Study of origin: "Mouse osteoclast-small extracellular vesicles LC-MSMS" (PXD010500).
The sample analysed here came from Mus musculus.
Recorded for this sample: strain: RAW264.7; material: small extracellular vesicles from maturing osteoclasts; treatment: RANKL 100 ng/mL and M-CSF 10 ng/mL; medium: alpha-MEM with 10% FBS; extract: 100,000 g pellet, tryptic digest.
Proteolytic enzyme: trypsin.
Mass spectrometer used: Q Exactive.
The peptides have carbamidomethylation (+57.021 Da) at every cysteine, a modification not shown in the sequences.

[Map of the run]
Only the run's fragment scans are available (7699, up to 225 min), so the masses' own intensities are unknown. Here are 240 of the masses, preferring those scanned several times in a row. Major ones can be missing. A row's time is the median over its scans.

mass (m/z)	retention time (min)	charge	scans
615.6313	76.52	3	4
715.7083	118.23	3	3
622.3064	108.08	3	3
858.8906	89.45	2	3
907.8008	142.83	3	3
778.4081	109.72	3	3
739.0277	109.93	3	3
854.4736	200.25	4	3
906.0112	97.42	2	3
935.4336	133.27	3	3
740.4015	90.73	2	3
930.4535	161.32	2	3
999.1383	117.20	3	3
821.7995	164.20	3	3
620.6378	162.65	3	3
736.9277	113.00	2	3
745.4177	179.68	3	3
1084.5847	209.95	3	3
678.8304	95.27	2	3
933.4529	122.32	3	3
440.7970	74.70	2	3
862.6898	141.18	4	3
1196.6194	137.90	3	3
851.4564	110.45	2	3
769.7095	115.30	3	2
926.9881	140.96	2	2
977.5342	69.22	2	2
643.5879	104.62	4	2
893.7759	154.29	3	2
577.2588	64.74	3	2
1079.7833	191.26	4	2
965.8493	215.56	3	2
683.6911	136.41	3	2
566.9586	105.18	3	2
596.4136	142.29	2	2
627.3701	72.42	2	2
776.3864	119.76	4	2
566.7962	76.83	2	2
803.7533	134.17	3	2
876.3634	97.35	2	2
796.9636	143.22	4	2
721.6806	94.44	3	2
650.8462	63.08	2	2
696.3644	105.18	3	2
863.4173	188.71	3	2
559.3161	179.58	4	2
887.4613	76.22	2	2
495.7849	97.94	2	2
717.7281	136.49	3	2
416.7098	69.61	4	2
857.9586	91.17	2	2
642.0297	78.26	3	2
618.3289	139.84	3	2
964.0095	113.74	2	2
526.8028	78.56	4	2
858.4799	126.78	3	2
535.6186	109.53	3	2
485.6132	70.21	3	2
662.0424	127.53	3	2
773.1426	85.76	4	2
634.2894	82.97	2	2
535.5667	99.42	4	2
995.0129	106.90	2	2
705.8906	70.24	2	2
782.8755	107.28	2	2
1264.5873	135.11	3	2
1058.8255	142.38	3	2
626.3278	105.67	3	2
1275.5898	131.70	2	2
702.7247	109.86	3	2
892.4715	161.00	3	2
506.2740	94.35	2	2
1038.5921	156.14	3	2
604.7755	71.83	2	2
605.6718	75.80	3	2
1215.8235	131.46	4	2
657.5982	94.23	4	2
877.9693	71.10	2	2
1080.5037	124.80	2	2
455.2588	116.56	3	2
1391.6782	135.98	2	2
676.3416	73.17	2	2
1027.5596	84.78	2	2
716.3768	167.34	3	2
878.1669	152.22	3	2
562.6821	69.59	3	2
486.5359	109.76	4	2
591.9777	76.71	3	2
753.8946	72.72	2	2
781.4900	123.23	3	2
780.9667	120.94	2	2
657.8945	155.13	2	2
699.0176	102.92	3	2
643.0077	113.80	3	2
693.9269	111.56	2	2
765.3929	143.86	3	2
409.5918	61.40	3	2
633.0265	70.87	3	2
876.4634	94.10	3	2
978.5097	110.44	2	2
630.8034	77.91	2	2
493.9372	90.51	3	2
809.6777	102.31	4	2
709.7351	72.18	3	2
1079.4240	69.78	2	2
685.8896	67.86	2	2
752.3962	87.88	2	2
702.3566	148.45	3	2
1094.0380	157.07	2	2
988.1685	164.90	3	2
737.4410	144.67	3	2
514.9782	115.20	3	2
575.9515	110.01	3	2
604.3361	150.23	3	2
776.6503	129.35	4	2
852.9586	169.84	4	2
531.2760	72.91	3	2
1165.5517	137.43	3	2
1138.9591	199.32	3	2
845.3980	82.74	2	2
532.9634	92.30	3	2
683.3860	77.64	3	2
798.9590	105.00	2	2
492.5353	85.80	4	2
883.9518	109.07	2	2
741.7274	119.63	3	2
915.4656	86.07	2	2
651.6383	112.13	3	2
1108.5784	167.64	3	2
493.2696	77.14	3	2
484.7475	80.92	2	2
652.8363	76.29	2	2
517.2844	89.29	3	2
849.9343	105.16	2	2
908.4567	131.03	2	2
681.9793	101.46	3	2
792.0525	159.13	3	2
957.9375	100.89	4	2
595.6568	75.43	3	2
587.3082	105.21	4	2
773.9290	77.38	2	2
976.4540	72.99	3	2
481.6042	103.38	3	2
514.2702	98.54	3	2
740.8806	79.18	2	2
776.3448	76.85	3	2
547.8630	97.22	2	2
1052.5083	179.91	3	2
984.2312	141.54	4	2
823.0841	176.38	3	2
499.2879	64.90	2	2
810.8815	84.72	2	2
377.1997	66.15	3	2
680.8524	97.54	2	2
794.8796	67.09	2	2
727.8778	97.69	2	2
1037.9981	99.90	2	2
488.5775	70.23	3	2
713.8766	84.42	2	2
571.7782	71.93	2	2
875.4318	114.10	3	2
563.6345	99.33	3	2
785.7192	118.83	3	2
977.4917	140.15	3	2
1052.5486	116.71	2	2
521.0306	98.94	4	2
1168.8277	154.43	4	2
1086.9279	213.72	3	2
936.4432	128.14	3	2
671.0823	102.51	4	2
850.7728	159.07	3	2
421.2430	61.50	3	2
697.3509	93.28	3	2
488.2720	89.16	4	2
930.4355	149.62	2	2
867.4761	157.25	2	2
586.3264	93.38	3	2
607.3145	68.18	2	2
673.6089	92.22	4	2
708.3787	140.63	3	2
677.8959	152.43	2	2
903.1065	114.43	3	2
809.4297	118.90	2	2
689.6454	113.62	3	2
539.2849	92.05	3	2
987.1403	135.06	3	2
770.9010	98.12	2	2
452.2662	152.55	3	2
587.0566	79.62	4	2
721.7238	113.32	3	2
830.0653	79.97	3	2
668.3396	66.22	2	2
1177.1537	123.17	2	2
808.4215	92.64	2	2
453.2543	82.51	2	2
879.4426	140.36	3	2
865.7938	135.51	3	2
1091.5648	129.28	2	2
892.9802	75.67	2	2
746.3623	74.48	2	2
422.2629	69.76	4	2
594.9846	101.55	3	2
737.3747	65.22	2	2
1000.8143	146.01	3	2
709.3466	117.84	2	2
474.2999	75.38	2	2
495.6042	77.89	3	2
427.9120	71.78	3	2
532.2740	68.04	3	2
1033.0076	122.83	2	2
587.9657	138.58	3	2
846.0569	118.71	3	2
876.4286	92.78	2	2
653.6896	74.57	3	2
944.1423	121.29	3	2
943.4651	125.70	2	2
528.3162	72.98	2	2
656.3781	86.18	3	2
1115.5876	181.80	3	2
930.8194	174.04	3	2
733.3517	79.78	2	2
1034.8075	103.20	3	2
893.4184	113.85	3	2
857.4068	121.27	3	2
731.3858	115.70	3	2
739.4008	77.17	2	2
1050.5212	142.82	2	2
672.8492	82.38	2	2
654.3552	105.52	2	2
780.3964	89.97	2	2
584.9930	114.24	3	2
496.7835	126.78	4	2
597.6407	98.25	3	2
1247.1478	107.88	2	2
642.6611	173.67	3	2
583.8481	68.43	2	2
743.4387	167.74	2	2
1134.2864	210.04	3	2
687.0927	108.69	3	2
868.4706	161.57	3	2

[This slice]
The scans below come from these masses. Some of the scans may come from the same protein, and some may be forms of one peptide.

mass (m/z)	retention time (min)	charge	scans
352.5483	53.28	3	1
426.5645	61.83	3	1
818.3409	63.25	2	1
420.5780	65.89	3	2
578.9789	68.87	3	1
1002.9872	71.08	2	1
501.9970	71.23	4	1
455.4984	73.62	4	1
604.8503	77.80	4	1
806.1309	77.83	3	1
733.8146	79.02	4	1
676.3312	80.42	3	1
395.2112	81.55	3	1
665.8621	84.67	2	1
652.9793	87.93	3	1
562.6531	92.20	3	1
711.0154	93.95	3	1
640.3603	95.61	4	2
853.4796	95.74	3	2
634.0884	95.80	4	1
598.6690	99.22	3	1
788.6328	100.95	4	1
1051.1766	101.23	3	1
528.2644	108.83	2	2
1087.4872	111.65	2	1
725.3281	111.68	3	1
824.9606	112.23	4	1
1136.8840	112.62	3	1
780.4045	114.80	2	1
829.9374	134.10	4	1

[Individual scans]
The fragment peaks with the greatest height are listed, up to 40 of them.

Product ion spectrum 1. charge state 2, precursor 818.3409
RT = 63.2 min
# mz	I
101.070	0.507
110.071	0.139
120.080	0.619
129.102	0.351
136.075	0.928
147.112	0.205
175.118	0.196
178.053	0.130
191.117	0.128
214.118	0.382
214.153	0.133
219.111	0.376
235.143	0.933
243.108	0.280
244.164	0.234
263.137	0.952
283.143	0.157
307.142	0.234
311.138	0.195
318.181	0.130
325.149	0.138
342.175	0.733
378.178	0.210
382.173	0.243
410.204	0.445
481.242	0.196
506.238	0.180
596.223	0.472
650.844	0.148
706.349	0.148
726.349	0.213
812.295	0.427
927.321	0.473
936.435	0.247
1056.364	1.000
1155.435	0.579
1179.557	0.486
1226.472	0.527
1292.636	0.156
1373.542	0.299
Interpretation: VYFAVEDTDCCTR [0.99]
Source protein: Phospholipid scramblase 1 (Plscr1, Q9JJ00)
Fragment matches: 120.080 -> F immonium, 136.075 -> Y immonium, 175.118 -> y1, 191.117 -> int FA-CO, 219.111 -> int FA, 235.143 -> a2, 263.137 -> b2, 283.143 -> int YF-CO, 311.138 -> int YF, 318.181 -> int FAV, 382.173 -> int YFA, 410.204 -> b3, 481.242 -> b4, 596.223 -> y4, 812.295 -> y6, 927.321 -> y7, 1056.364 -> y8, 1155.435 -> y9, 1226.472 -> y10, 1373.542 -> y11
Likely interfering peptide: VNQIGSVTESLQACK (2+, m/z 817.41): 147.112 -> y1, 214.118 -> b2, 307.142 -> y2, 342.175 -> b3, 378.178 -> y3, 506.238 -> y4, 706.349 -> y6, 936.435 -> y8, 1179.557 -> y11, 1292.636 -> y12

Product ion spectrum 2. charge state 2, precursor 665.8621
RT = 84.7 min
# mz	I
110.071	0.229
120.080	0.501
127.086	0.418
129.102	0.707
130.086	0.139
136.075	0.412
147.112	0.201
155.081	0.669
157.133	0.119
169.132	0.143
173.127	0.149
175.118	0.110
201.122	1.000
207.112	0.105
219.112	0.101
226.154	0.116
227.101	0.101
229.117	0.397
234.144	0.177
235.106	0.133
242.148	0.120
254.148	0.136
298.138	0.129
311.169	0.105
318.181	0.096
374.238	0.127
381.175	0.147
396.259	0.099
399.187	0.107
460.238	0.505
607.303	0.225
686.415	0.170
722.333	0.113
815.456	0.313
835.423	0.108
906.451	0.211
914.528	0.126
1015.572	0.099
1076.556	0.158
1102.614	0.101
Interpretation: DLSTVEALQNLK [0.99]
Source protein: Acidic leucine-rich nuclear phosphoprotein 32 family member E (Anp32e, P97822)
Fragment matches: 129.102 -> y1-H2O, 130.086 -> y1-NH3, 147.112 -> y1, 201.122 -> a2, 229.117 -> b2, 298.138 -> b3-H2O, 374.238 -> y3, 399.187 -> b4-H2O, 686.415 -> y6, 815.456 -> y7, 914.528 -> y8, 1015.572 -> y9, 1102.614 -> y10

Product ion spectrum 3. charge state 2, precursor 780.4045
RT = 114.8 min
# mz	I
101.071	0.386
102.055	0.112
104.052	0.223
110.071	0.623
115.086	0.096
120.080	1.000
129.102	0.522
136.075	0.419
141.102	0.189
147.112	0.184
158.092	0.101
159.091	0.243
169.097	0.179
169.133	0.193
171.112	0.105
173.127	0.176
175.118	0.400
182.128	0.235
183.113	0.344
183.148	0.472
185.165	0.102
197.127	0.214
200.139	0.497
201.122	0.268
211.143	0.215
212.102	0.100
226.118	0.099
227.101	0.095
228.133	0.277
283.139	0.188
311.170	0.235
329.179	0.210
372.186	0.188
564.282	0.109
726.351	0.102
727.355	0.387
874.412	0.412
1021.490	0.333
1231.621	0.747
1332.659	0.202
Interpretation: QVTPLFFYFQNR [0.99]
Source protein: Aminopeptidase N (Anpep, P97449)
Fragment matches: 101.071 -> a1, 120.080 -> F immonium, 136.075 -> Y immonium, 158.092 -> y1-NH3, 173.127 -> int VT-CO, 175.118 -> y1, 183.113 -> int VT-H2O, 183.148 -> int PL-CO, 200.139 -> a2, 201.122 -> int VT, 211.143 -> int PL, 228.133 -> b2, 311.170 -> b3-H2O, 329.179 -> b3, 564.282 -> y4, 727.355 -> y5, 874.412 -> y6, 1021.490 -> y7, 1231.621 -> y9, 1332.659 -> y10

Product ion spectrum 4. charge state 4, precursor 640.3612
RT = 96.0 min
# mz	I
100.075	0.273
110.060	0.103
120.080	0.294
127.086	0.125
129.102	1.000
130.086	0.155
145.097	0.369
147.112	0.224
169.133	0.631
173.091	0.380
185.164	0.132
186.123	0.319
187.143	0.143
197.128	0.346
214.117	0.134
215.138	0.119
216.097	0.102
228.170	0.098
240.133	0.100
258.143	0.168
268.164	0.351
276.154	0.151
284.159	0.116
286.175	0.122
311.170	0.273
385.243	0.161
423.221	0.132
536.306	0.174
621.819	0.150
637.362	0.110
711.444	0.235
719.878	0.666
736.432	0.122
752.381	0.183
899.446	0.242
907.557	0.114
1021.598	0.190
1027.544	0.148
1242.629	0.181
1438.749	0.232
Interpretation: ATLVKPTPVNVPVSQKFTDLFEK [0.99]
Source protein: Programmed cell death 6-interacting protein (Pdcd6ip, Q9WU78)
Fragment matches: 120.080 -> F immonium, 129.102 -> y1-H2O, 130.086 -> y1-NH3, 145.097 -> a2, 147.112 -> y1, 169.133 -> int PV-CO, 173.091 -> b2, 186.123 -> int VN-CO, 187.143 -> int TL-CO, 197.128 -> int PV, 214.117 -> int VN, 215.138 -> int TL, 216.097 -> int SQ, 228.170 -> int VK, 258.143 -> y2-H2O, 268.164 -> b3-H2O, 276.154 -> y2, 284.159 -> int PVS, 286.175 -> b3, 311.170 -> int PVN, 385.243 -> b4, 423.221 -> y3, 536.306 -> y4, 621.819 -> y10 2+, 719.878 -> y12 2+, 752.381 -> y6, 899.446 -> y7, 907.557 -> b9, 1021.598 -> b10, 1027.544 -> y8, 1242.629 -> y10, 1438.749 -> y12

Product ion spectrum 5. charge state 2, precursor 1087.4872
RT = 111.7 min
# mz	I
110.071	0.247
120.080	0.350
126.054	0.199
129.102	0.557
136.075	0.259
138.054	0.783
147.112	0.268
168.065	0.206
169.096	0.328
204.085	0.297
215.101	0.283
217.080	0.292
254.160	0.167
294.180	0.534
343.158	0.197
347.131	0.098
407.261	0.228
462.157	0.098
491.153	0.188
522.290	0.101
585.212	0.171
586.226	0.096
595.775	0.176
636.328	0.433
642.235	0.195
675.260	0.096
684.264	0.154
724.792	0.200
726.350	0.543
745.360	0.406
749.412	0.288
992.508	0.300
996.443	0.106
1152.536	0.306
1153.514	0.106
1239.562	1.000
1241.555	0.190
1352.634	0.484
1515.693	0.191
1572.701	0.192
Interpretation: VDTDGNGYISCNELNDLFK [0.99]
Source protein: Plastin-2 (Lcp1, Q61233)
Fragment matches: 120.080 -> F immonium, 129.102 -> y1-H2O, 136.075 -> Y immonium, 147.112 -> y1, 215.101 -> b2, 217.080 -> int DT, 294.180 -> y2, 343.158 -> int LND, 407.261 -> y3, 491.153 -> int SCNE, 522.290 -> y4, 585.212 -> b6-NH3, 636.328 -> y5, 642.235 -> b7-NH3, 749.412 -> y6, 992.508 -> y8, 1152.536 -> y9, 1239.562 -> y10, 1352.634 -> y11, 1515.693 -> y12, 1572.701 -> y13

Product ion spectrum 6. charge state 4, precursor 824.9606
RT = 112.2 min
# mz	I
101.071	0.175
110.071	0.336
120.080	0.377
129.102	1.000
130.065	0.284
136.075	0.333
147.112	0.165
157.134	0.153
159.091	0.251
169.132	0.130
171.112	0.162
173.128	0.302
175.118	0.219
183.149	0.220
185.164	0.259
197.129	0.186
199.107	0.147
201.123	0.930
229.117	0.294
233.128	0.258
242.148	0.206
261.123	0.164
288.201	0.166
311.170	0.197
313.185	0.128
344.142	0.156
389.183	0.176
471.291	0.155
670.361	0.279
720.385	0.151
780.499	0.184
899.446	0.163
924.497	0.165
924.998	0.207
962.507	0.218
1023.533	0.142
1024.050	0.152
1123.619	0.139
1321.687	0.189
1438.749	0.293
Relative to scan 4, the neutral mass is about 738.40 Da heavier. Recurring here: that scan's y1, y7 and y12. Moved by the same mass: that scan's b4 to 1123.619 (b11 here).
Interpretation: DLDPIGKATLVKPTPVNVPVSQKFTDLFEK [0.90]
Source protein: Programmed cell death 6-interacting protein (Pdcd6ip, Q9WU78)
Fragment matches: 101.071 -> Q immonium, 120.080 -> F immonium, 129.102 -> y1-H2O, 147.112 -> y1, 201.123 -> a2, 229.117 -> b2, 311.170 -> int PVN, 313.185 -> int VNV, 344.142 -> b3, 899.446 -> y7, 924.497 -> y16 2+, 924.998 -> y16 2+ isotope, 1023.533 -> y18 2+, 1123.619 -> b11, 1438.749 -> y12

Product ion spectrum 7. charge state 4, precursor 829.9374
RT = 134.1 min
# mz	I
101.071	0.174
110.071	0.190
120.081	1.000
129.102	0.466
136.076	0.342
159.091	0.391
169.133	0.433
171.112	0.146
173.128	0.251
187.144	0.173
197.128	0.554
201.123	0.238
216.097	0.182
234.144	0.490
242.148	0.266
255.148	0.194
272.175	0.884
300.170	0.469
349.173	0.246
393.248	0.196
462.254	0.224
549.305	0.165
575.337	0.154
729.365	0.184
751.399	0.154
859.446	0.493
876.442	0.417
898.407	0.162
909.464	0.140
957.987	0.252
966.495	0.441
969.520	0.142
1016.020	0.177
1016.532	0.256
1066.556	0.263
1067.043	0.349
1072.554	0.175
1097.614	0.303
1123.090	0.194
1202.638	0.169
Interpretation: WILQMGFPVITVNTNTGEISQKHFLLDSK [0.99]
Source protein: Aminopeptidase N (Anpep, P97449)
Fragment matches: 101.071 -> Q immonium, 110.071 -> H immonium, 120.081 -> F immonium, 129.102 -> y1-H2O, 159.091 -> W immonium, 169.133 -> int PV-CO, 173.128 -> int TV-CO, 197.128 -> int PV, 201.123 -> int TV, 216.097 -> int NT, 234.144 -> y2, 242.148 -> int LQ, 272.175 -> a2, 300.170 -> b2, 349.173 -> y3, 462.254 -> y4, 549.305 -> y9-H2O 2+, 575.337 -> y5, 729.365 -> b6, 751.399 -> y13 2+, 876.442 -> b7, 909.464 -> y16 2+, 957.987 -> y17-NH3 2+, 966.495 -> y17 2+, 1016.020 -> y18 2+, 1066.556 -> y19 2+, 1072.554 -> b9, 1097.614 -> y9-H2O, 1123.090 -> y20 2+, 1202.638 -> y10

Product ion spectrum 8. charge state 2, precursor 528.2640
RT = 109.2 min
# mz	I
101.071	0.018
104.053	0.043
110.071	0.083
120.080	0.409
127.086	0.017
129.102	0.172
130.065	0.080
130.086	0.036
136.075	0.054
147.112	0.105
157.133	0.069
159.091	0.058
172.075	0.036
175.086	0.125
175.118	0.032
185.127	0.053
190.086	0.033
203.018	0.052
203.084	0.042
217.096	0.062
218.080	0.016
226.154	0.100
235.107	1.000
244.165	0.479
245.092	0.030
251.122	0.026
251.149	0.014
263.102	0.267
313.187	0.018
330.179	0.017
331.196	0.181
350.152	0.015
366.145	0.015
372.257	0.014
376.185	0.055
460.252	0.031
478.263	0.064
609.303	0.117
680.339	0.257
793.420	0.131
Interpretation: DFLAMFSPK [0.99]
Source protein: Leupaxin (Lpxn, Q99N69)
Fragment matches: 104.053 -> M immonium, 120.080 -> F immonium, 129.102 -> y1-H2O, 130.086 -> y1-NH3, 147.112 -> y1, 157.133 -> int LA-CO, 185.127 -> int LA, 203.084 -> int AM, 226.154 -> y2-H2O, 235.107 -> a2, 244.165 -> y2, 245.092 -> b2-H2O, 263.102 -> b2, 313.187 -> y3-H2O, 331.196 -> y3, 350.152 -> int AMF, 366.145 -> int MFS, 376.185 -> b3, 460.252 -> y4-H2O, 478.263 -> y4, 609.303 -> y5, 680.339 -> y6, 793.420 -> y7

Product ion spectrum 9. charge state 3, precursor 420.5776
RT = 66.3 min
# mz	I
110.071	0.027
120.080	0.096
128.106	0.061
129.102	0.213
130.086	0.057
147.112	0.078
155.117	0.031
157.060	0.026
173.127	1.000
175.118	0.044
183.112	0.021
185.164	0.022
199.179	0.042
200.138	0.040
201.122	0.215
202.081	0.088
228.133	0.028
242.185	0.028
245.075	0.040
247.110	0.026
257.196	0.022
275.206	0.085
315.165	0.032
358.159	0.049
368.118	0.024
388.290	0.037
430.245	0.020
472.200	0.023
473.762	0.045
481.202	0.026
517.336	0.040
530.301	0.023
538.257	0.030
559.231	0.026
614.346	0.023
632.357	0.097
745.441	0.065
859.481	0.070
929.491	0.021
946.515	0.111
Interpretation: SLLSNLDEIKK [0.99]
Source protein: Programmed cell death 6-interacting protein (Pdcd6ip, Q9WU78)
Fragment matches: 129.102 -> y1-H2O, 130.086 -> y1-NH3, 147.112 -> y1, 173.127 -> a2, 183.112 -> b2-H2O, 200.138 -> int NL-CO, 201.122 -> b2, 202.081 -> int SN, 228.133 -> int NL, 242.185 -> int IK, 245.075 -> int DE, 257.196 -> y2-H2O, 275.206 -> y2, 315.165 -> int LSN, 358.159 -> int LDE, 388.290 -> y3, 430.245 -> y7 2+, 472.200 -> int NLDE, 473.762 -> y8 2+, 517.336 -> y4, 530.301 -> y9 2+, 614.346 -> y5-H2O, 632.357 -> y5, 745.441 -> y6, 859.481 -> y7, 929.491 -> y8-NH3, 946.515 -> y8

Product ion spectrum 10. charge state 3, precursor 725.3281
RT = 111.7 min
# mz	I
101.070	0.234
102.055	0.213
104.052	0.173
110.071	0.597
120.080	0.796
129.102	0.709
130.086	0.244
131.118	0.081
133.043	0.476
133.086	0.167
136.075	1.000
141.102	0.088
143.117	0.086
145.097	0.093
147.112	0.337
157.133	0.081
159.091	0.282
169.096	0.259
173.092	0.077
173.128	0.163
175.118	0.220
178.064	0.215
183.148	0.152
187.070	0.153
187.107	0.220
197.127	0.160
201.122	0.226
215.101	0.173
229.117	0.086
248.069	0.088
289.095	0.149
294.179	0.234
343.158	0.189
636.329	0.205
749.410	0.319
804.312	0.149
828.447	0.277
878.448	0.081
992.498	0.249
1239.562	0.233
The same neutral mass as scan 5, in a different charge state and at about the same time. Recurring here: scan 5's b2, y1, y2, y5, y6, y8 and y10.
Interpretation: VDTDGNGYISCNELNDLFK [0.90]
Source protein: Plastin-2 (Lcp1, Q61233)
Fragment matches: 102.055 -> E immonium, 120.080 -> F immonium, 129.102 -> y1-H2O, 130.086 -> y1-NH3, 133.043 -> C(cam) immonium, 136.075 -> Y immonium, 147.112 -> y1, 173.128 -> int IS-CO, 187.107 -> a2, 201.122 -> int IS, 215.101 -> b2, 229.117 -> int DL, 248.069 -> int SC, 294.179 -> y2, 343.158 -> int LND, 636.329 -> y5, 749.410 -> y6, 804.312 -> b8-H2O, 878.448 -> y7, 992.498 -> y8, 1239.562 -> y10

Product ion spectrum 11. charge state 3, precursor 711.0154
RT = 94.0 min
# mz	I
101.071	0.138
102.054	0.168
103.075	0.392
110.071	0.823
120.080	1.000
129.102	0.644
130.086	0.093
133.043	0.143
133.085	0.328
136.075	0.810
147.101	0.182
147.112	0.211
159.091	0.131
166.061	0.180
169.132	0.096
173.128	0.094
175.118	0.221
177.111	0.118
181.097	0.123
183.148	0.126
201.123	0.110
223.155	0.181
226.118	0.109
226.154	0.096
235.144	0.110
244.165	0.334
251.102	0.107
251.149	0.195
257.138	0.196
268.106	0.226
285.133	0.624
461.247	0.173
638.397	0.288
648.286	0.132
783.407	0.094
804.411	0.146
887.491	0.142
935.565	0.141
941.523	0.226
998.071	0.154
Interpretation: FHPEHFVCAFCLTQLPK [0.90]
Source protein: Leupaxin (Lpxn, Q99N69)
Fragment matches: 101.071 -> Q immonium, 102.054 -> E immonium, 110.071 -> H immonium, 120.080 -> F immonium, 129.102 -> y1-H2O, 130.086 -> y1-NH3, 133.043 -> C(cam) immonium, 147.112 -> y1, 226.154 -> y2-H2O, 244.165 -> y2, 257.138 -> a2, 285.133 -> b2, 648.286 -> b5

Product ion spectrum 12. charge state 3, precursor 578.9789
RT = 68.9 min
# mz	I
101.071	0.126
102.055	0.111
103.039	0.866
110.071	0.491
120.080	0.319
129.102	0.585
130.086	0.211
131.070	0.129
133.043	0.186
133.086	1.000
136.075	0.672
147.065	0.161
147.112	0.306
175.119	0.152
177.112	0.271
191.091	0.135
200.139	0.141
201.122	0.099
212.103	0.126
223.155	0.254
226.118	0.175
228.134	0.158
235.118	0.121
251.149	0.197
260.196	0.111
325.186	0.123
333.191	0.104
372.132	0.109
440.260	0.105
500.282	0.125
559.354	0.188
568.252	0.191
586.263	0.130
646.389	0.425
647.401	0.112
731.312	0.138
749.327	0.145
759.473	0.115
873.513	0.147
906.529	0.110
Interpretation: CPNLTYLNLSGNKIK [0.99]
Source protein: Acidic leucine-rich nuclear phosphoprotein 32 family member E (Anp32e, P97822)
Fragment matches: 129.102 -> y1-H2O, 130.086 -> y1-NH3, 133.043 -> a1, 136.075 -> Y immonium, 147.112 -> y1, 260.196 -> y2, 325.186 -> int PNL, 372.132 -> b3, 559.354 -> y5, 568.252 -> b5-H2O, 586.263 -> b5, 646.389 -> y6, 731.312 -> b6-H2O, 749.327 -> b6, 759.473 -> y7, 873.513 -> y8

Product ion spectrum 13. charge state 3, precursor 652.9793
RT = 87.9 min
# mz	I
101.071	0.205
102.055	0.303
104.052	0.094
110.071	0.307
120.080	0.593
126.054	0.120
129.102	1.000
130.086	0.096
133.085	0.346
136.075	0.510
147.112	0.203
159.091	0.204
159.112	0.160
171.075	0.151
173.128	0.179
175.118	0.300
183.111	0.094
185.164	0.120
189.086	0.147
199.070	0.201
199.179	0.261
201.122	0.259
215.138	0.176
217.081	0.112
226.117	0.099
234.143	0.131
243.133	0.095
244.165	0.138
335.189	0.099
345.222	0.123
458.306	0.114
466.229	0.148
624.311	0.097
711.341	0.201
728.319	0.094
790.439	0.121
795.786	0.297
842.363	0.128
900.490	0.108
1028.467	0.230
Interpretation: ESLENDLKSVNFDMTSK [0.99]
Source protein: Programmed cell death 6-interacting protein (Pdcd6ip, Q9WU78)
Fragment matches: 102.055 -> a1, 104.052 -> M immonium, 120.080 -> F immonium, 129.102 -> y1-H2O, 130.086 -> y1-NH3, 147.112 -> y1, 159.091 -> y3-H2O 2+, 189.086 -> a2, 199.070 -> b2-H2O, 217.081 -> b2, 234.143 -> y2, 335.189 -> y3, 466.229 -> y4, 728.319 -> y6, 842.363 -> y7, 1028.467 -> y9

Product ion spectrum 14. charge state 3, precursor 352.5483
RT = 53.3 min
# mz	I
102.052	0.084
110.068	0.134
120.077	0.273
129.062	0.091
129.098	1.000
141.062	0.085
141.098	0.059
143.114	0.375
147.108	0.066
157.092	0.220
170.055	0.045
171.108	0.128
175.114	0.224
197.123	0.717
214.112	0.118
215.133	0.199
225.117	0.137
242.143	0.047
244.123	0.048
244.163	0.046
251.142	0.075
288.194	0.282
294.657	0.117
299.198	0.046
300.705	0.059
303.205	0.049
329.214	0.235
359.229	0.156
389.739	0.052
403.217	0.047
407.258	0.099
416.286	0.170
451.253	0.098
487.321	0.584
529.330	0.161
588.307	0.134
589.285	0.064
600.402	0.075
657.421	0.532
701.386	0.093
Interpretation: no reliable match

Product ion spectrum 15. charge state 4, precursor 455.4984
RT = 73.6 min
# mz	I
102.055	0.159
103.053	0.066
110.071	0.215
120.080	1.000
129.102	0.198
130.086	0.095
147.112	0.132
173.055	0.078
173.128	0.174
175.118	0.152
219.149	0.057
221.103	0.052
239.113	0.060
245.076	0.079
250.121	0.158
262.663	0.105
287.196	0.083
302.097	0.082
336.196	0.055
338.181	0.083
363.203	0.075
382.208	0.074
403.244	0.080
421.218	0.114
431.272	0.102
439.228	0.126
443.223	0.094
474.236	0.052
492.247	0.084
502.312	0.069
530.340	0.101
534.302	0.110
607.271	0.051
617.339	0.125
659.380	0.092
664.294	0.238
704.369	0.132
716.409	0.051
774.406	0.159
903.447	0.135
Interpretation: VFRVVDSIEDEVQKR [0.99]
Source protein: Phenylalanine--tRNA ligase alpha subunit (Farsa, Q8C0C7)
Fragment matches: 102.055 -> E immonium, 120.080 -> F immonium, 175.118 -> y1, 219.149 -> a2, 245.076 -> int ED, 403.244 -> b3, 431.272 -> y3, 443.223 -> y7-H2O 2+, 502.312 -> b4, 530.340 -> y4, 659.380 -> y5, 716.409 -> b6, 774.406 -> y6, 903.447 -> y7

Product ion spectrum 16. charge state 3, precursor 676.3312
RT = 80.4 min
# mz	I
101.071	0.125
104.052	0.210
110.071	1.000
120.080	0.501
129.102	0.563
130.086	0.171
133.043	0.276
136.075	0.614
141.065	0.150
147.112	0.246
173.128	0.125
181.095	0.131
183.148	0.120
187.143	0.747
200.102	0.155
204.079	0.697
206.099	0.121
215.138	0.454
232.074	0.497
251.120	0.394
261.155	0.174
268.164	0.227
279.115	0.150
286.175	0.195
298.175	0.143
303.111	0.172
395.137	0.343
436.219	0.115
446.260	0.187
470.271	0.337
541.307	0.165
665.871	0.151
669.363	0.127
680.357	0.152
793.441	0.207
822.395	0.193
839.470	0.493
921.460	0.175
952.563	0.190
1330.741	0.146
Interpretation: CAYCAAPITDKVLTAMNK [0.90]
Source protein: Leupaxin (Lpxn, Q99N69)
Fragment matches: 104.052 -> M immonium, 129.102 -> y1-H2O, 130.086 -> y1-NH3, 133.043 -> a1, 136.075 -> Y immonium, 147.112 -> y1, 204.079 -> a2, 232.074 -> b2, 261.155 -> y2, 268.164 -> int LTA-H2O, 286.175 -> int LTA, 303.111 -> int CAA, 395.137 -> b3, 665.871 -> y12 2+, 1330.741 -> y12

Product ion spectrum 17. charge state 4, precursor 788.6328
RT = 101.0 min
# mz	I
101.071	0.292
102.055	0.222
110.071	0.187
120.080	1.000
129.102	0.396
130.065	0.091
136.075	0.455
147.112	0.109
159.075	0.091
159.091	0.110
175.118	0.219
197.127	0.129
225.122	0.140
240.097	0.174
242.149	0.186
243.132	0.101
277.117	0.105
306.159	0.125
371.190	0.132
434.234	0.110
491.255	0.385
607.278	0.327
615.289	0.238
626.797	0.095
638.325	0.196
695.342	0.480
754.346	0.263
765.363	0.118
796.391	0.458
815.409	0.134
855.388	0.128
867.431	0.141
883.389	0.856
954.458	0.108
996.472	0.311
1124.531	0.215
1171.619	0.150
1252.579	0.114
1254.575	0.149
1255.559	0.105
Interpretation: RFSSEFELQQLEQFKADNSATGFGTGTR [0.99]
Source protein: Aminopeptidase N (Anpep, P97449)
Fragment matches: 101.071 -> Q immonium, 102.055 -> E immonium, 120.080 -> F immonium, 159.075 -> int SA, 175.118 -> y1, 225.122 -> int EL-H2O, 242.149 -> int LQ, 243.132 -> int EL, 277.117 -> int EF, 371.190 -> int ELQ, 434.234 -> y4, 491.255 -> y5, 607.278 -> b5, 626.797 -> b10 2+, 638.325 -> y6, 695.342 -> y7, 754.346 -> b6, 765.363 -> y15 2+, 796.391 -> y8, 855.388 -> a7, 867.431 -> y9, 883.389 -> b7, 954.458 -> y10, 996.472 -> b8, 1124.531 -> b9, 1252.579 -> b10, 1254.575 -> y13

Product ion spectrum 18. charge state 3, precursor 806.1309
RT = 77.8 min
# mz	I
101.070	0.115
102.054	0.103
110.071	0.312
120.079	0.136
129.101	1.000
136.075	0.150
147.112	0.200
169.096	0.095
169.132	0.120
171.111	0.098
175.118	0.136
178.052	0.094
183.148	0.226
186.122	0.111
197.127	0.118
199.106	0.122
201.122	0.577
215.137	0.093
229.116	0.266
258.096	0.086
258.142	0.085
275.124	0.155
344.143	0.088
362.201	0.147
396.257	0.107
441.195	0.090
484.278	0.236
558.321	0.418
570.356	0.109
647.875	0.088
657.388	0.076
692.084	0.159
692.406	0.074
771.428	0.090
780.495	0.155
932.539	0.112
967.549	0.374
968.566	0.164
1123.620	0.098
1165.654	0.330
Relative to scan 6, the neutral mass is about 880.44 Da lighter. The peaks in common include scan 6's b2, b3, b11 and y1. Moved by the same mass, divided by the ion's charge: scan 6's y12 to 558.321 (y5 here), y16 2+ to 484.278 (y9 2+ here).
Interpretation: DLDPIGKATLVKPTPVNVPVSQK [0.99]
Source protein: Programmed cell death 6-interacting protein (Pdcd6ip, Q9WU78)
Fragment matches: 101.070 -> Q immonium, 129.101 -> y1-H2O, 147.112 -> y1, 169.132 -> int PV-CO, 171.111 -> int IG, 186.122 -> int GK, 197.127 -> int PV, 199.106 -> int PT, 201.122 -> a2, 215.137 -> int TL, 229.116 -> b2, 258.142 -> y2-NH3, 344.143 -> b3, 362.201 -> y3, 396.257 -> int PIGK, 441.195 -> b4, 484.278 -> y9 2+, 558.321 -> y5, 657.388 -> y6, 771.428 -> y7, 967.549 -> y9, 1123.620 -> b11, 1165.654 -> y11

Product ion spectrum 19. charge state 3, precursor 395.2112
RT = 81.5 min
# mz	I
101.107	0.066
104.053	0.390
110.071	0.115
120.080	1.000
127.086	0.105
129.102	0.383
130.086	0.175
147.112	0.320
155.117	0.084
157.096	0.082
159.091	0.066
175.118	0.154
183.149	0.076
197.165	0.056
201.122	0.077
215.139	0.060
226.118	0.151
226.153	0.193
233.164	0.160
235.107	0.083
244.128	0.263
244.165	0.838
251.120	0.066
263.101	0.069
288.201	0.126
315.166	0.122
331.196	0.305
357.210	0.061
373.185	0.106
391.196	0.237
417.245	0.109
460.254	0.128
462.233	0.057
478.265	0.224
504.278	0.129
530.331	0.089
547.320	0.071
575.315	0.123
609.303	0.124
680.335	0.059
Against scan 8, the neutral mass is about 128.10 Da heavier. Shared peaks include that scan's y1, y2, y3, y4, y5 and y6. Shifted by that mass: that scan's b2 to 391.196 (b3 here), b3 to 504.278 (b4 here).
Interpretation: KDFLAMFSPK [0.99]
Source protein: Leupaxin (Lpxn, Q99N69)
Fragment matches: 101.107 -> a1, 104.053 -> M immonium, 120.080 -> F immonium, 129.102 -> y1-H2O, 130.086 -> y1-NH3, 147.112 -> y1, 157.096 -> y3-H2O 2+, 226.118 -> b2-H2O, 226.153 -> y2-H2O, 235.107 -> int FS, 244.128 -> b2, 244.165 -> y2, 263.101 -> int DF, 331.196 -> y3, 373.185 -> b3-H2O, 391.196 -> b3, 460.254 -> y4-H2O, 462.233 -> y8-NH3 2+, 478.265 -> y4, 504.278 -> b4, 547.320 -> a5, 575.315 -> b5, 609.303 -> y5, 680.335 -> y6

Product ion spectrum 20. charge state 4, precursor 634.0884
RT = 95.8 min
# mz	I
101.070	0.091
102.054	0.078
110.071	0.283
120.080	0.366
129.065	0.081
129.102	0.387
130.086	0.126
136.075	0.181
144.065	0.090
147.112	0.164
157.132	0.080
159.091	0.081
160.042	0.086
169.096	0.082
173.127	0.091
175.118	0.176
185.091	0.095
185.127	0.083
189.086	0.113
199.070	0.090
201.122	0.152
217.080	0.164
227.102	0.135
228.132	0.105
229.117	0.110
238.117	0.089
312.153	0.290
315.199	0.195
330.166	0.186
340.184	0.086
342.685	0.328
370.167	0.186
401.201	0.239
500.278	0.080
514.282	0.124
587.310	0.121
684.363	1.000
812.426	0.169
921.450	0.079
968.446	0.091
Interpretation: DTIALLCKPEPELNAAIPSANPAK [0.90]
Source protein: Programmed cell death 6-interacting protein (Pdcd6ip, Q9WU78)
Fragment matches: 102.054 -> E immonium, 129.102 -> y1-H2O, 130.086 -> y1-NH3, 147.112 -> y1, 157.132 -> int IA-CO, 169.096 -> int PA, 185.091 -> int PS, 185.127 -> int IA, 189.086 -> a2, 199.070 -> b2-H2O, 201.122 -> y2-NH3, 217.080 -> b2, 227.102 -> int PE, 228.132 -> int LN, 312.153 -> b3-H2O, 315.199 -> y3, 330.166 -> b3, 340.184 -> int PEL, 342.685 -> y7 2+, 370.167 -> int PSAN, 401.201 -> b4, 500.278 -> y5, 514.282 -> b5, 587.310 -> y6, 684.363 -> y7

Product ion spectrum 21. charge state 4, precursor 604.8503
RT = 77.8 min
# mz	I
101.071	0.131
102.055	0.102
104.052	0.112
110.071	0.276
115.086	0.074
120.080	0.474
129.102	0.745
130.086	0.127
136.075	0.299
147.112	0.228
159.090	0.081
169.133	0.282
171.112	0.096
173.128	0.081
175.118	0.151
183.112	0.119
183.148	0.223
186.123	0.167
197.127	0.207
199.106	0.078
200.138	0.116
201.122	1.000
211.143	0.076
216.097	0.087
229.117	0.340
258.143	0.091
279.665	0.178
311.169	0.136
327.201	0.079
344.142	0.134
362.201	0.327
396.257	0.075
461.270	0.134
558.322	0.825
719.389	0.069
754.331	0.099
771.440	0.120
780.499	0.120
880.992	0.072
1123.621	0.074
The same neutral mass as scan 18, in a different charge state and at about the same time. Recurring here: that scan's b2, b3, b11, y1, y3, y5 and y7.
Interpretation: DLDPIGKATLVKPTPVNVPVSQK [0.90]
Source protein: Programmed cell death 6-interacting protein (Pdcd6ip, Q9WU78)
Fragment matches: 101.071 -> Q immonium, 129.102 -> y1-H2O, 130.086 -> y1-NH3, 147.112 -> y1, 169.133 -> int PV-CO, 171.112 -> int IG, 183.148 -> int PI-CO, 186.123 -> int GK, 197.127 -> int PV, 199.106 -> int PT, 200.138 -> int KA, 201.122 -> a2, 211.143 -> int PI, 216.097 -> int SQ, 229.117 -> b2, 258.143 -> y2-NH3, 279.665 -> y5 2+, 311.169 -> int PVN, 327.201 -> int KPT, 344.142 -> b3, 362.201 -> y3, 396.257 -> int PIGK, 461.270 -> y4, 558.322 -> y5, 771.440 -> y7, 1123.621 -> b11

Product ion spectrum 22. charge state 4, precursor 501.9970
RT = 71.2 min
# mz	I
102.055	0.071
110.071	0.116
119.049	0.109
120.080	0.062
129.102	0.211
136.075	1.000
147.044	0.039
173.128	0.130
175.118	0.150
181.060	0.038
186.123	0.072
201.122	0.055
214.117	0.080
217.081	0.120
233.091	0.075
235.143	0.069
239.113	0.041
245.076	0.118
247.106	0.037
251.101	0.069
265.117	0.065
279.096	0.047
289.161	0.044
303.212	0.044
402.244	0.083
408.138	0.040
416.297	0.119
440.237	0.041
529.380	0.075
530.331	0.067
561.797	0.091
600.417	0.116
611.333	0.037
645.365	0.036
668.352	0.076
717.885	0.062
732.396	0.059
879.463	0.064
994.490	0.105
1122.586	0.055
Interpretation: YDEYVNVKDFSDKINR [0.99]
Source protein: Programmed cell death 6-interacting protein (Pdcd6ip, Q9WU78)
Fragment matches: 102.055 -> E immonium, 120.080 -> F immonium, 136.075 -> Y immonium, 175.118 -> y1, 186.123 -> int VN-CO, 214.117 -> int VN, 217.081 -> int DE-CO, 245.076 -> int DE, 251.101 -> a2, 279.096 -> b2, 289.161 -> y2, 402.244 -> y3, 408.138 -> b3, 440.237 -> y7 2+, 561.797 -> y9 2+, 611.333 -> y10 2+, 645.365 -> y5, 668.352 -> y11 2+, 717.885 -> y12 2+, 732.396 -> y6, 879.463 -> y7, 994.490 -> y8, 1122.586 -> y9

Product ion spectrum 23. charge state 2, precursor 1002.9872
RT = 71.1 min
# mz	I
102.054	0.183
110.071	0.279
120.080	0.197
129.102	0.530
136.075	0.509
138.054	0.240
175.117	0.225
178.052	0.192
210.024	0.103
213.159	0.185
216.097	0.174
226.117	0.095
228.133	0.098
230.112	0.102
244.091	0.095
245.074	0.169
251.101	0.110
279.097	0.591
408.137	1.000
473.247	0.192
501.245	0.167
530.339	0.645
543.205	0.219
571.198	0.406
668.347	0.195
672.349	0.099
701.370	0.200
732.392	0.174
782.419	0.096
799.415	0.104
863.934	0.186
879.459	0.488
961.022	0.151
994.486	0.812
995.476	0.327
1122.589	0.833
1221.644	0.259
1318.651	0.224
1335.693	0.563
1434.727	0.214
Same neutral mass as scan 22, at another charge and at about the same time. Recurring here: scan 22's b2, b3, y1, y6, y7, y8, y9 and y11 2+.
Interpretation: YDEYVNVKDFSDKINR [0.99]
Source protein: Programmed cell death 6-interacting protein (Pdcd6ip, Q9WU78)
Fragment matches: 102.054 -> E immonium, 120.080 -> F immonium, 136.075 -> Y immonium, 175.117 -> y1, 228.133 -> int IN, 245.074 -> int DE, 251.101 -> a2, 279.097 -> b2, 408.137 -> b3, 530.339 -> y4, 543.205 -> a4, 571.198 -> b4, 668.347 -> y11 2+, 732.392 -> y6, 799.415 -> y13 2+, 863.934 -> y14 2+, 879.459 -> y7, 994.486 -> y8, 1122.589 -> y9, 1221.644 -> y10, 1318.651 -> y11-NH3, 1335.693 -> y11

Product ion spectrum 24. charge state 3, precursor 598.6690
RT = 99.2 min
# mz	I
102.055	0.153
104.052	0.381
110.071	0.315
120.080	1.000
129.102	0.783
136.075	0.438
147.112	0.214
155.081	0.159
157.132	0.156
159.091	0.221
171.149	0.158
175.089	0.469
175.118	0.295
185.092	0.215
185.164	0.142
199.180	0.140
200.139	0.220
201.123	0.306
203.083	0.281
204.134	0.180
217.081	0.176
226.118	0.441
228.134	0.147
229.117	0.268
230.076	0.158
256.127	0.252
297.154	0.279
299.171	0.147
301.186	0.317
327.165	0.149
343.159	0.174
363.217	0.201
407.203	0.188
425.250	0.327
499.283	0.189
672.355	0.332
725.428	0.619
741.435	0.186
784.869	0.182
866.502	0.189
Interpretation: MALDNLLANLPQAKPGK [0.90]
Source protein: GTPase-activating protein and VPS9 domain-containing protein 1 (Gapvd1, Q6PAR5)
Fragment matches: 104.052 -> M immonium, 129.102 -> y1-H2O, 147.112 -> y1, 175.089 -> a2, 203.083 -> b2, 204.134 -> y2, 297.154 -> int PQA, 299.171 -> int LAN, 301.186 -> y3, 343.159 -> int LDN, 363.217 -> y7 2+, 425.250 -> int PQAK, 725.428 -> y7

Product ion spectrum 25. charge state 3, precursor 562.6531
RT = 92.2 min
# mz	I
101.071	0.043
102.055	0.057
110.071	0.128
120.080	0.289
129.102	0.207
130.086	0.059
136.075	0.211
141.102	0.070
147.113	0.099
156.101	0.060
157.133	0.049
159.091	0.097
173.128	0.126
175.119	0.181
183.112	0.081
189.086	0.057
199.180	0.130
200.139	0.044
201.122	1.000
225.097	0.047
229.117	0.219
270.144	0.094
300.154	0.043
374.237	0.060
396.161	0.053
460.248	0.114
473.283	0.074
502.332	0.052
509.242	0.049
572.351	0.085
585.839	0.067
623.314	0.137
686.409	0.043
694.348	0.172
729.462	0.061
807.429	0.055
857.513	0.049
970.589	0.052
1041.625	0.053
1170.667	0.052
Against scan 2, this peptide measures about 355.23 Da heavier. Shared peaks include that scan's b2, y1 and y3. Moved by the same mass: scan 2's y6 to 1041.625 (y9 here), y7 to 1170.667 (y10 here).
Interpretation: DLSTVEALQNLKNLK [0.99]
Source protein: Acidic leucine-rich nuclear phosphoprotein 32 family member E (Anp32e, P97822)
Fragment matches: 101.071 -> Q immonium, 102.055 -> E immonium, 129.102 -> y1-H2O, 130.086 -> y1-NH3, 147.113 -> y1, 201.122 -> a2, 229.117 -> b2, 300.154 -> int VEA, 374.237 -> y3, 502.332 -> y4, 585.839 -> y10 2+, 729.462 -> y6, 857.513 -> y7, 970.589 -> y8, 1041.625 -> y9, 1170.667 -> y10
Likely interfering peptide: IINEPTAAAIAYGLDR (3+, m/z 563.30): 175.119 -> y1, 460.248 -> y4, 623.314 -> y5, 694.348 -> y6, 807.429 -> y7

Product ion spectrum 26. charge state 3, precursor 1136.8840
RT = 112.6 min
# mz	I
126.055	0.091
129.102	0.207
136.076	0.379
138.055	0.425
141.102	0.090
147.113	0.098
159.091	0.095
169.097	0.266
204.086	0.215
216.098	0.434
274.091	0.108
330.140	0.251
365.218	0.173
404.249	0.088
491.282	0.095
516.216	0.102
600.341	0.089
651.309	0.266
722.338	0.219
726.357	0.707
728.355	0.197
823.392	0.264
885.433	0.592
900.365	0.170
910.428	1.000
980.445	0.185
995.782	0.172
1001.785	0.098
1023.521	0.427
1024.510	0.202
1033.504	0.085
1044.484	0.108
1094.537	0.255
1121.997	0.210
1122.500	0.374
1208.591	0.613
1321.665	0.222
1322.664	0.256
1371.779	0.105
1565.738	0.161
Interpretation: TNNWVNRPPTLMEQYNEINAISTACSSGLK [0.99]
Source protein: Aminopeptidase N (Anpep, P97449)
Fragment matches: 129.102 -> y1-H2O, 136.076 -> Y immonium, 147.113 -> y1, 159.091 -> W immonium, 216.098 -> b2, 330.140 -> b3, 404.249 -> y4, 491.282 -> y5, 516.216 -> b4, 651.309 -> y6, 722.338 -> y7, 823.392 -> y8, 885.433 -> b7, 910.428 -> y9, 1023.521 -> y10, 1044.484 -> b17 2+, 1094.537 -> y11, 1208.591 -> y12, 1321.665 -> y13, 1322.664 -> y13 isotope

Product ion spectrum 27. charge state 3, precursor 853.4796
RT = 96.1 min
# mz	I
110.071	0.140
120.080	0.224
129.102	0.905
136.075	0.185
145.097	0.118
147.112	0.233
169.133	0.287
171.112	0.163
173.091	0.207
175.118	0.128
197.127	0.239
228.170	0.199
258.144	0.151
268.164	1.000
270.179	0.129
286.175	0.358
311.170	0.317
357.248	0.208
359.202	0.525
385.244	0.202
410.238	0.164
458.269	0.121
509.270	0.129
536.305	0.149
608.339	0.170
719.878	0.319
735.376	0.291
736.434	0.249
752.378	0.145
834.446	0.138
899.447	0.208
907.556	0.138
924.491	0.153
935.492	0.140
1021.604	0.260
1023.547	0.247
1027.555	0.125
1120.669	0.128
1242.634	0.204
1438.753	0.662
The same neutral mass as scan 4, at another charge and at about the same time. Recurring here: scan 4's b10, y1, y4, y6, y7, y10, y12 and y12 2+.
Interpretation: ATLVKPTPVNVPVSQKFTDLFEK [0.99]
Source protein: Programmed cell death 6-interacting protein (Pdcd6ip, Q9WU78)
Fragment matches: 120.080 -> F immonium, 129.102 -> y1-H2O, 145.097 -> a2, 147.112 -> y1, 169.133 -> int PV-CO, 173.091 -> b2, 197.127 -> int PV, 228.170 -> int VK, 258.144 -> y2-H2O, 268.164 -> b3-H2O, 286.175 -> b3, 311.170 -> int PVN, 357.248 -> a4, 385.244 -> b4, 410.238 -> int PVNV, 509.270 -> int PTPVN, 536.305 -> y4, 608.339 -> int PTPVNV, 719.878 -> y12 2+, 752.378 -> y6, 899.447 -> y7, 907.556 -> b9, 924.491 -> y16 2+, 1021.604 -> b10, 1023.547 -> y18 2+, 1120.669 -> b11, 1242.634 -> y10, 1438.753 -> y12

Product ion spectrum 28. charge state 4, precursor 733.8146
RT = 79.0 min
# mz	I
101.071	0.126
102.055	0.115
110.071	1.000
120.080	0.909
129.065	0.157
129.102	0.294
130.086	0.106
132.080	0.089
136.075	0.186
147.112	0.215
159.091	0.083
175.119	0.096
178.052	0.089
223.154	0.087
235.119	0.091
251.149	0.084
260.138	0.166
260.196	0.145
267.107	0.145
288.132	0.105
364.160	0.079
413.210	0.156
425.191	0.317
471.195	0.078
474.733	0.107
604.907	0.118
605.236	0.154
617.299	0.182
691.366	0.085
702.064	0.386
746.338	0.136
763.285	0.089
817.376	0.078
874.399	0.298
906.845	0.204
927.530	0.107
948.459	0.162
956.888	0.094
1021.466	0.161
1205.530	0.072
Interpretation: TWHPEHFFCSHCGEVFGAEGFHEK [0.90]
Source protein: Leupaxin (Lpxn, Q99N69)
Fragment matches: 101.071 -> int GA-CO, 102.055 -> E immonium, 110.071 -> H immonium, 120.080 -> F immonium, 129.065 -> int GA, 129.102 -> y1-H2O, 130.086 -> y1-NH3, 147.112 -> y1, 159.091 -> W immonium, 235.119 -> int HP, 260.138 -> a2, 267.107 -> int EH, 288.132 -> b2, 364.160 -> int HPE, 413.210 -> y3, 425.191 -> b3, 471.195 -> int EGFH, 604.907 -> b14 3+, 605.236 -> b14 3+ isotope, 617.299 -> y5, 746.338 -> y6, 817.376 -> y7, 874.399 -> y8, 906.845 -> b14 2+, 1021.466 -> y9

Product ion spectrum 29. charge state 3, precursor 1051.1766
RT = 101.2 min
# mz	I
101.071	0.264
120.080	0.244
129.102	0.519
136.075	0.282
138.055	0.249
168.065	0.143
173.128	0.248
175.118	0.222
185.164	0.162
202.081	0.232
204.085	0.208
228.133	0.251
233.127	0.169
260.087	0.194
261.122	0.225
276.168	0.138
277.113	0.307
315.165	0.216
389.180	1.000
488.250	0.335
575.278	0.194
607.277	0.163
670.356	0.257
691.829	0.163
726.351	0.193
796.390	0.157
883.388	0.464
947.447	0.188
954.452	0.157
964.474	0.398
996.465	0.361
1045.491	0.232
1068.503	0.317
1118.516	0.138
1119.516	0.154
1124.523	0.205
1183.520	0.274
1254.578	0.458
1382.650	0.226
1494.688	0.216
The same neutral mass as scan 17, at another charge and at about the same time. The peaks in common include scan 17's b5, b7, b8, b9, y1, y8, y10 and y13.
Interpretation: RFSSEFELQQLEQFKADNSATGFGTGTR [0.90]
Source protein: Aminopeptidase N (Anpep, P97449)
Fragment matches: 101.071 -> Q immonium, 120.080 -> F immonium, 175.118 -> y1, 276.168 -> y2, 315.165 -> int KAD, 607.277 -> b5, 691.829 -> y14 2+, 796.390 -> y8, 883.388 -> b7, 954.452 -> y10, 996.465 -> b8, 1045.491 -> parent-NH3 3+, 1068.503 -> y11, 1124.523 -> b9, 1183.520 -> y12, 1254.578 -> y13, 1382.650 -> y14, 1494.688 -> b12

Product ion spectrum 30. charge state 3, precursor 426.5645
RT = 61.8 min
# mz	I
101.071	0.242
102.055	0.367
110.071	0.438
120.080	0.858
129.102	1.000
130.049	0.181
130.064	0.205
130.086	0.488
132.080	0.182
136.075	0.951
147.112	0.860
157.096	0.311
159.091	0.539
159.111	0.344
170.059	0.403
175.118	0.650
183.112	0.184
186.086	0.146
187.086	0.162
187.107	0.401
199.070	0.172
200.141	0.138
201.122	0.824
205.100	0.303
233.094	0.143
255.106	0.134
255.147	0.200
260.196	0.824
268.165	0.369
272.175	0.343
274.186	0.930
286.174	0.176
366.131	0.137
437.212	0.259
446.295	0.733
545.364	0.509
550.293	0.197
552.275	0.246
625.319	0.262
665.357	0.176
Interpretation: TMQGSEVVSVLK [0.90]
Source protein: Programmed cell death 6-interacting protein (Pdcd6ip, Q9WU78)
Fragment matches: 101.071 -> Q immonium, 102.055 -> E immonium, 129.102 -> y1-H2O, 130.086 -> y1-NH3, 147.112 -> y1, 205.100 -> a2, 233.094 -> b2, 260.196 -> y2, 268.165 -> int VVS-H2O, 286.174 -> int VVS, 446.295 -> y4, 545.364 -> y5

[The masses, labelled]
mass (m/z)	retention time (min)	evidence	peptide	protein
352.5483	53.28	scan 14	not assigned	-
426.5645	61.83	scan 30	TMQGSEVVSVLK	Pdcd6ip
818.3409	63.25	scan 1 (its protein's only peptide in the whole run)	VYFAVEDTDCCTR	Plscr1 (rests on one peptide)
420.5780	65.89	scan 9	SLLSNLDEIKK	Pdcd6ip
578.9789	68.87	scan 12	CPNLTYLNLSGNKIK	Anp32e
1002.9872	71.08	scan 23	YDEYVNVKDFSDKINR	Pdcd6ip
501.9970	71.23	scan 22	YDEYVNVKDFSDKINR	Pdcd6ip
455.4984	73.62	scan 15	VFRVVDSIEDEVQKR	Farsa
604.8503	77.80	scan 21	DLDPIGKATLVKPTPVNVPVSQK	Pdcd6ip
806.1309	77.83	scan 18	DLDPIGKATLVKPTPVNVPVSQK	Pdcd6ip
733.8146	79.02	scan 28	TWHPEHFFCSHCGEVFGAEGFHEK	Lpxn
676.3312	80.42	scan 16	CAYCAAPITDKVLTAMNK	Lpxn
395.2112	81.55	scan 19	KDFLAMFSPK	Lpxn
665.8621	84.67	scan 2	DLSTVEALQNLK	Anp32e
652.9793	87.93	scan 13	ESLENDLKSVNFDMTSK	Pdcd6ip
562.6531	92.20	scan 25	DLSTVEALQNLKNLK	Anp32e
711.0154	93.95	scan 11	FHPEHFVCAFCLTQLPK	Lpxn
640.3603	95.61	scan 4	ATLVKPTPVNVPVSQKFTDLFEK	Pdcd6ip
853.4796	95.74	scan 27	ATLVKPTPVNVPVSQKFTDLFEK	Pdcd6ip
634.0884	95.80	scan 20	DTIALLCKPEPELNAAIPSANPAK	Pdcd6ip
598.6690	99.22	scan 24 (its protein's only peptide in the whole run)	MALDNLLANLPQAKPGK	Gapvd1 (rests on one peptide)
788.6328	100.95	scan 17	RFSSEFELQQLEQFKADNSATGFGTGTR	Anpep
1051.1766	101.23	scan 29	RFSSEFELQQLEQFKADNSATGFGTGTR	Anpep
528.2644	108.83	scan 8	DFLAMFSPK	Lpxn
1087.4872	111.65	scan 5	VDTDGNGYISCNELNDLFK	Lcp1
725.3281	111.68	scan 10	VDTDGNGYISCNELNDLFK	Lcp1
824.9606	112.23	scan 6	DLDPIGKATLVKPTPVNVPVSQKFTDLFEK	Pdcd6ip
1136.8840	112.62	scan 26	TNNWVNRPPTLMEQYNEINAISTACSSGLK	Anpep
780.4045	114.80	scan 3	QVTPLFFYFQNR	Anpep
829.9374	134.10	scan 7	WILQMGFPVITVNTNTGEISQKHFLLDSK	Anpep

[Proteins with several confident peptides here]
- Scans 2, 12 and 25: 3 peptides of Acidic leucine-rich nuclear phosphoprotein 32 family member E (Anp32e, P97822). These scans cover residues 87-116 of its 260 residues.
- Scans 3, 7, 17, 26 and 29: 4 peptides of Aminopeptidase N (Anpep, P97449). These scans cover residues 543-571, 724-765 and 907-934 of its 966 residues.
- Scans 4, 6, 9, 13, 18, 20, 21, 22, 23, 27 and 30: 8 peptides of Programmed cell death 6-interacting protein (Pdcd6ip, Q9WU78). These scans cover residues 291-306, 328-357, 518-564 and 567-583 of its 869 residues.
- Scans 8, 11, 16, 19 and 28: 5 peptides of Leupaxin (Lpxn, Q99N69). These scans cover residues 211-252, 260-269 and 348-364 of its 386 residues.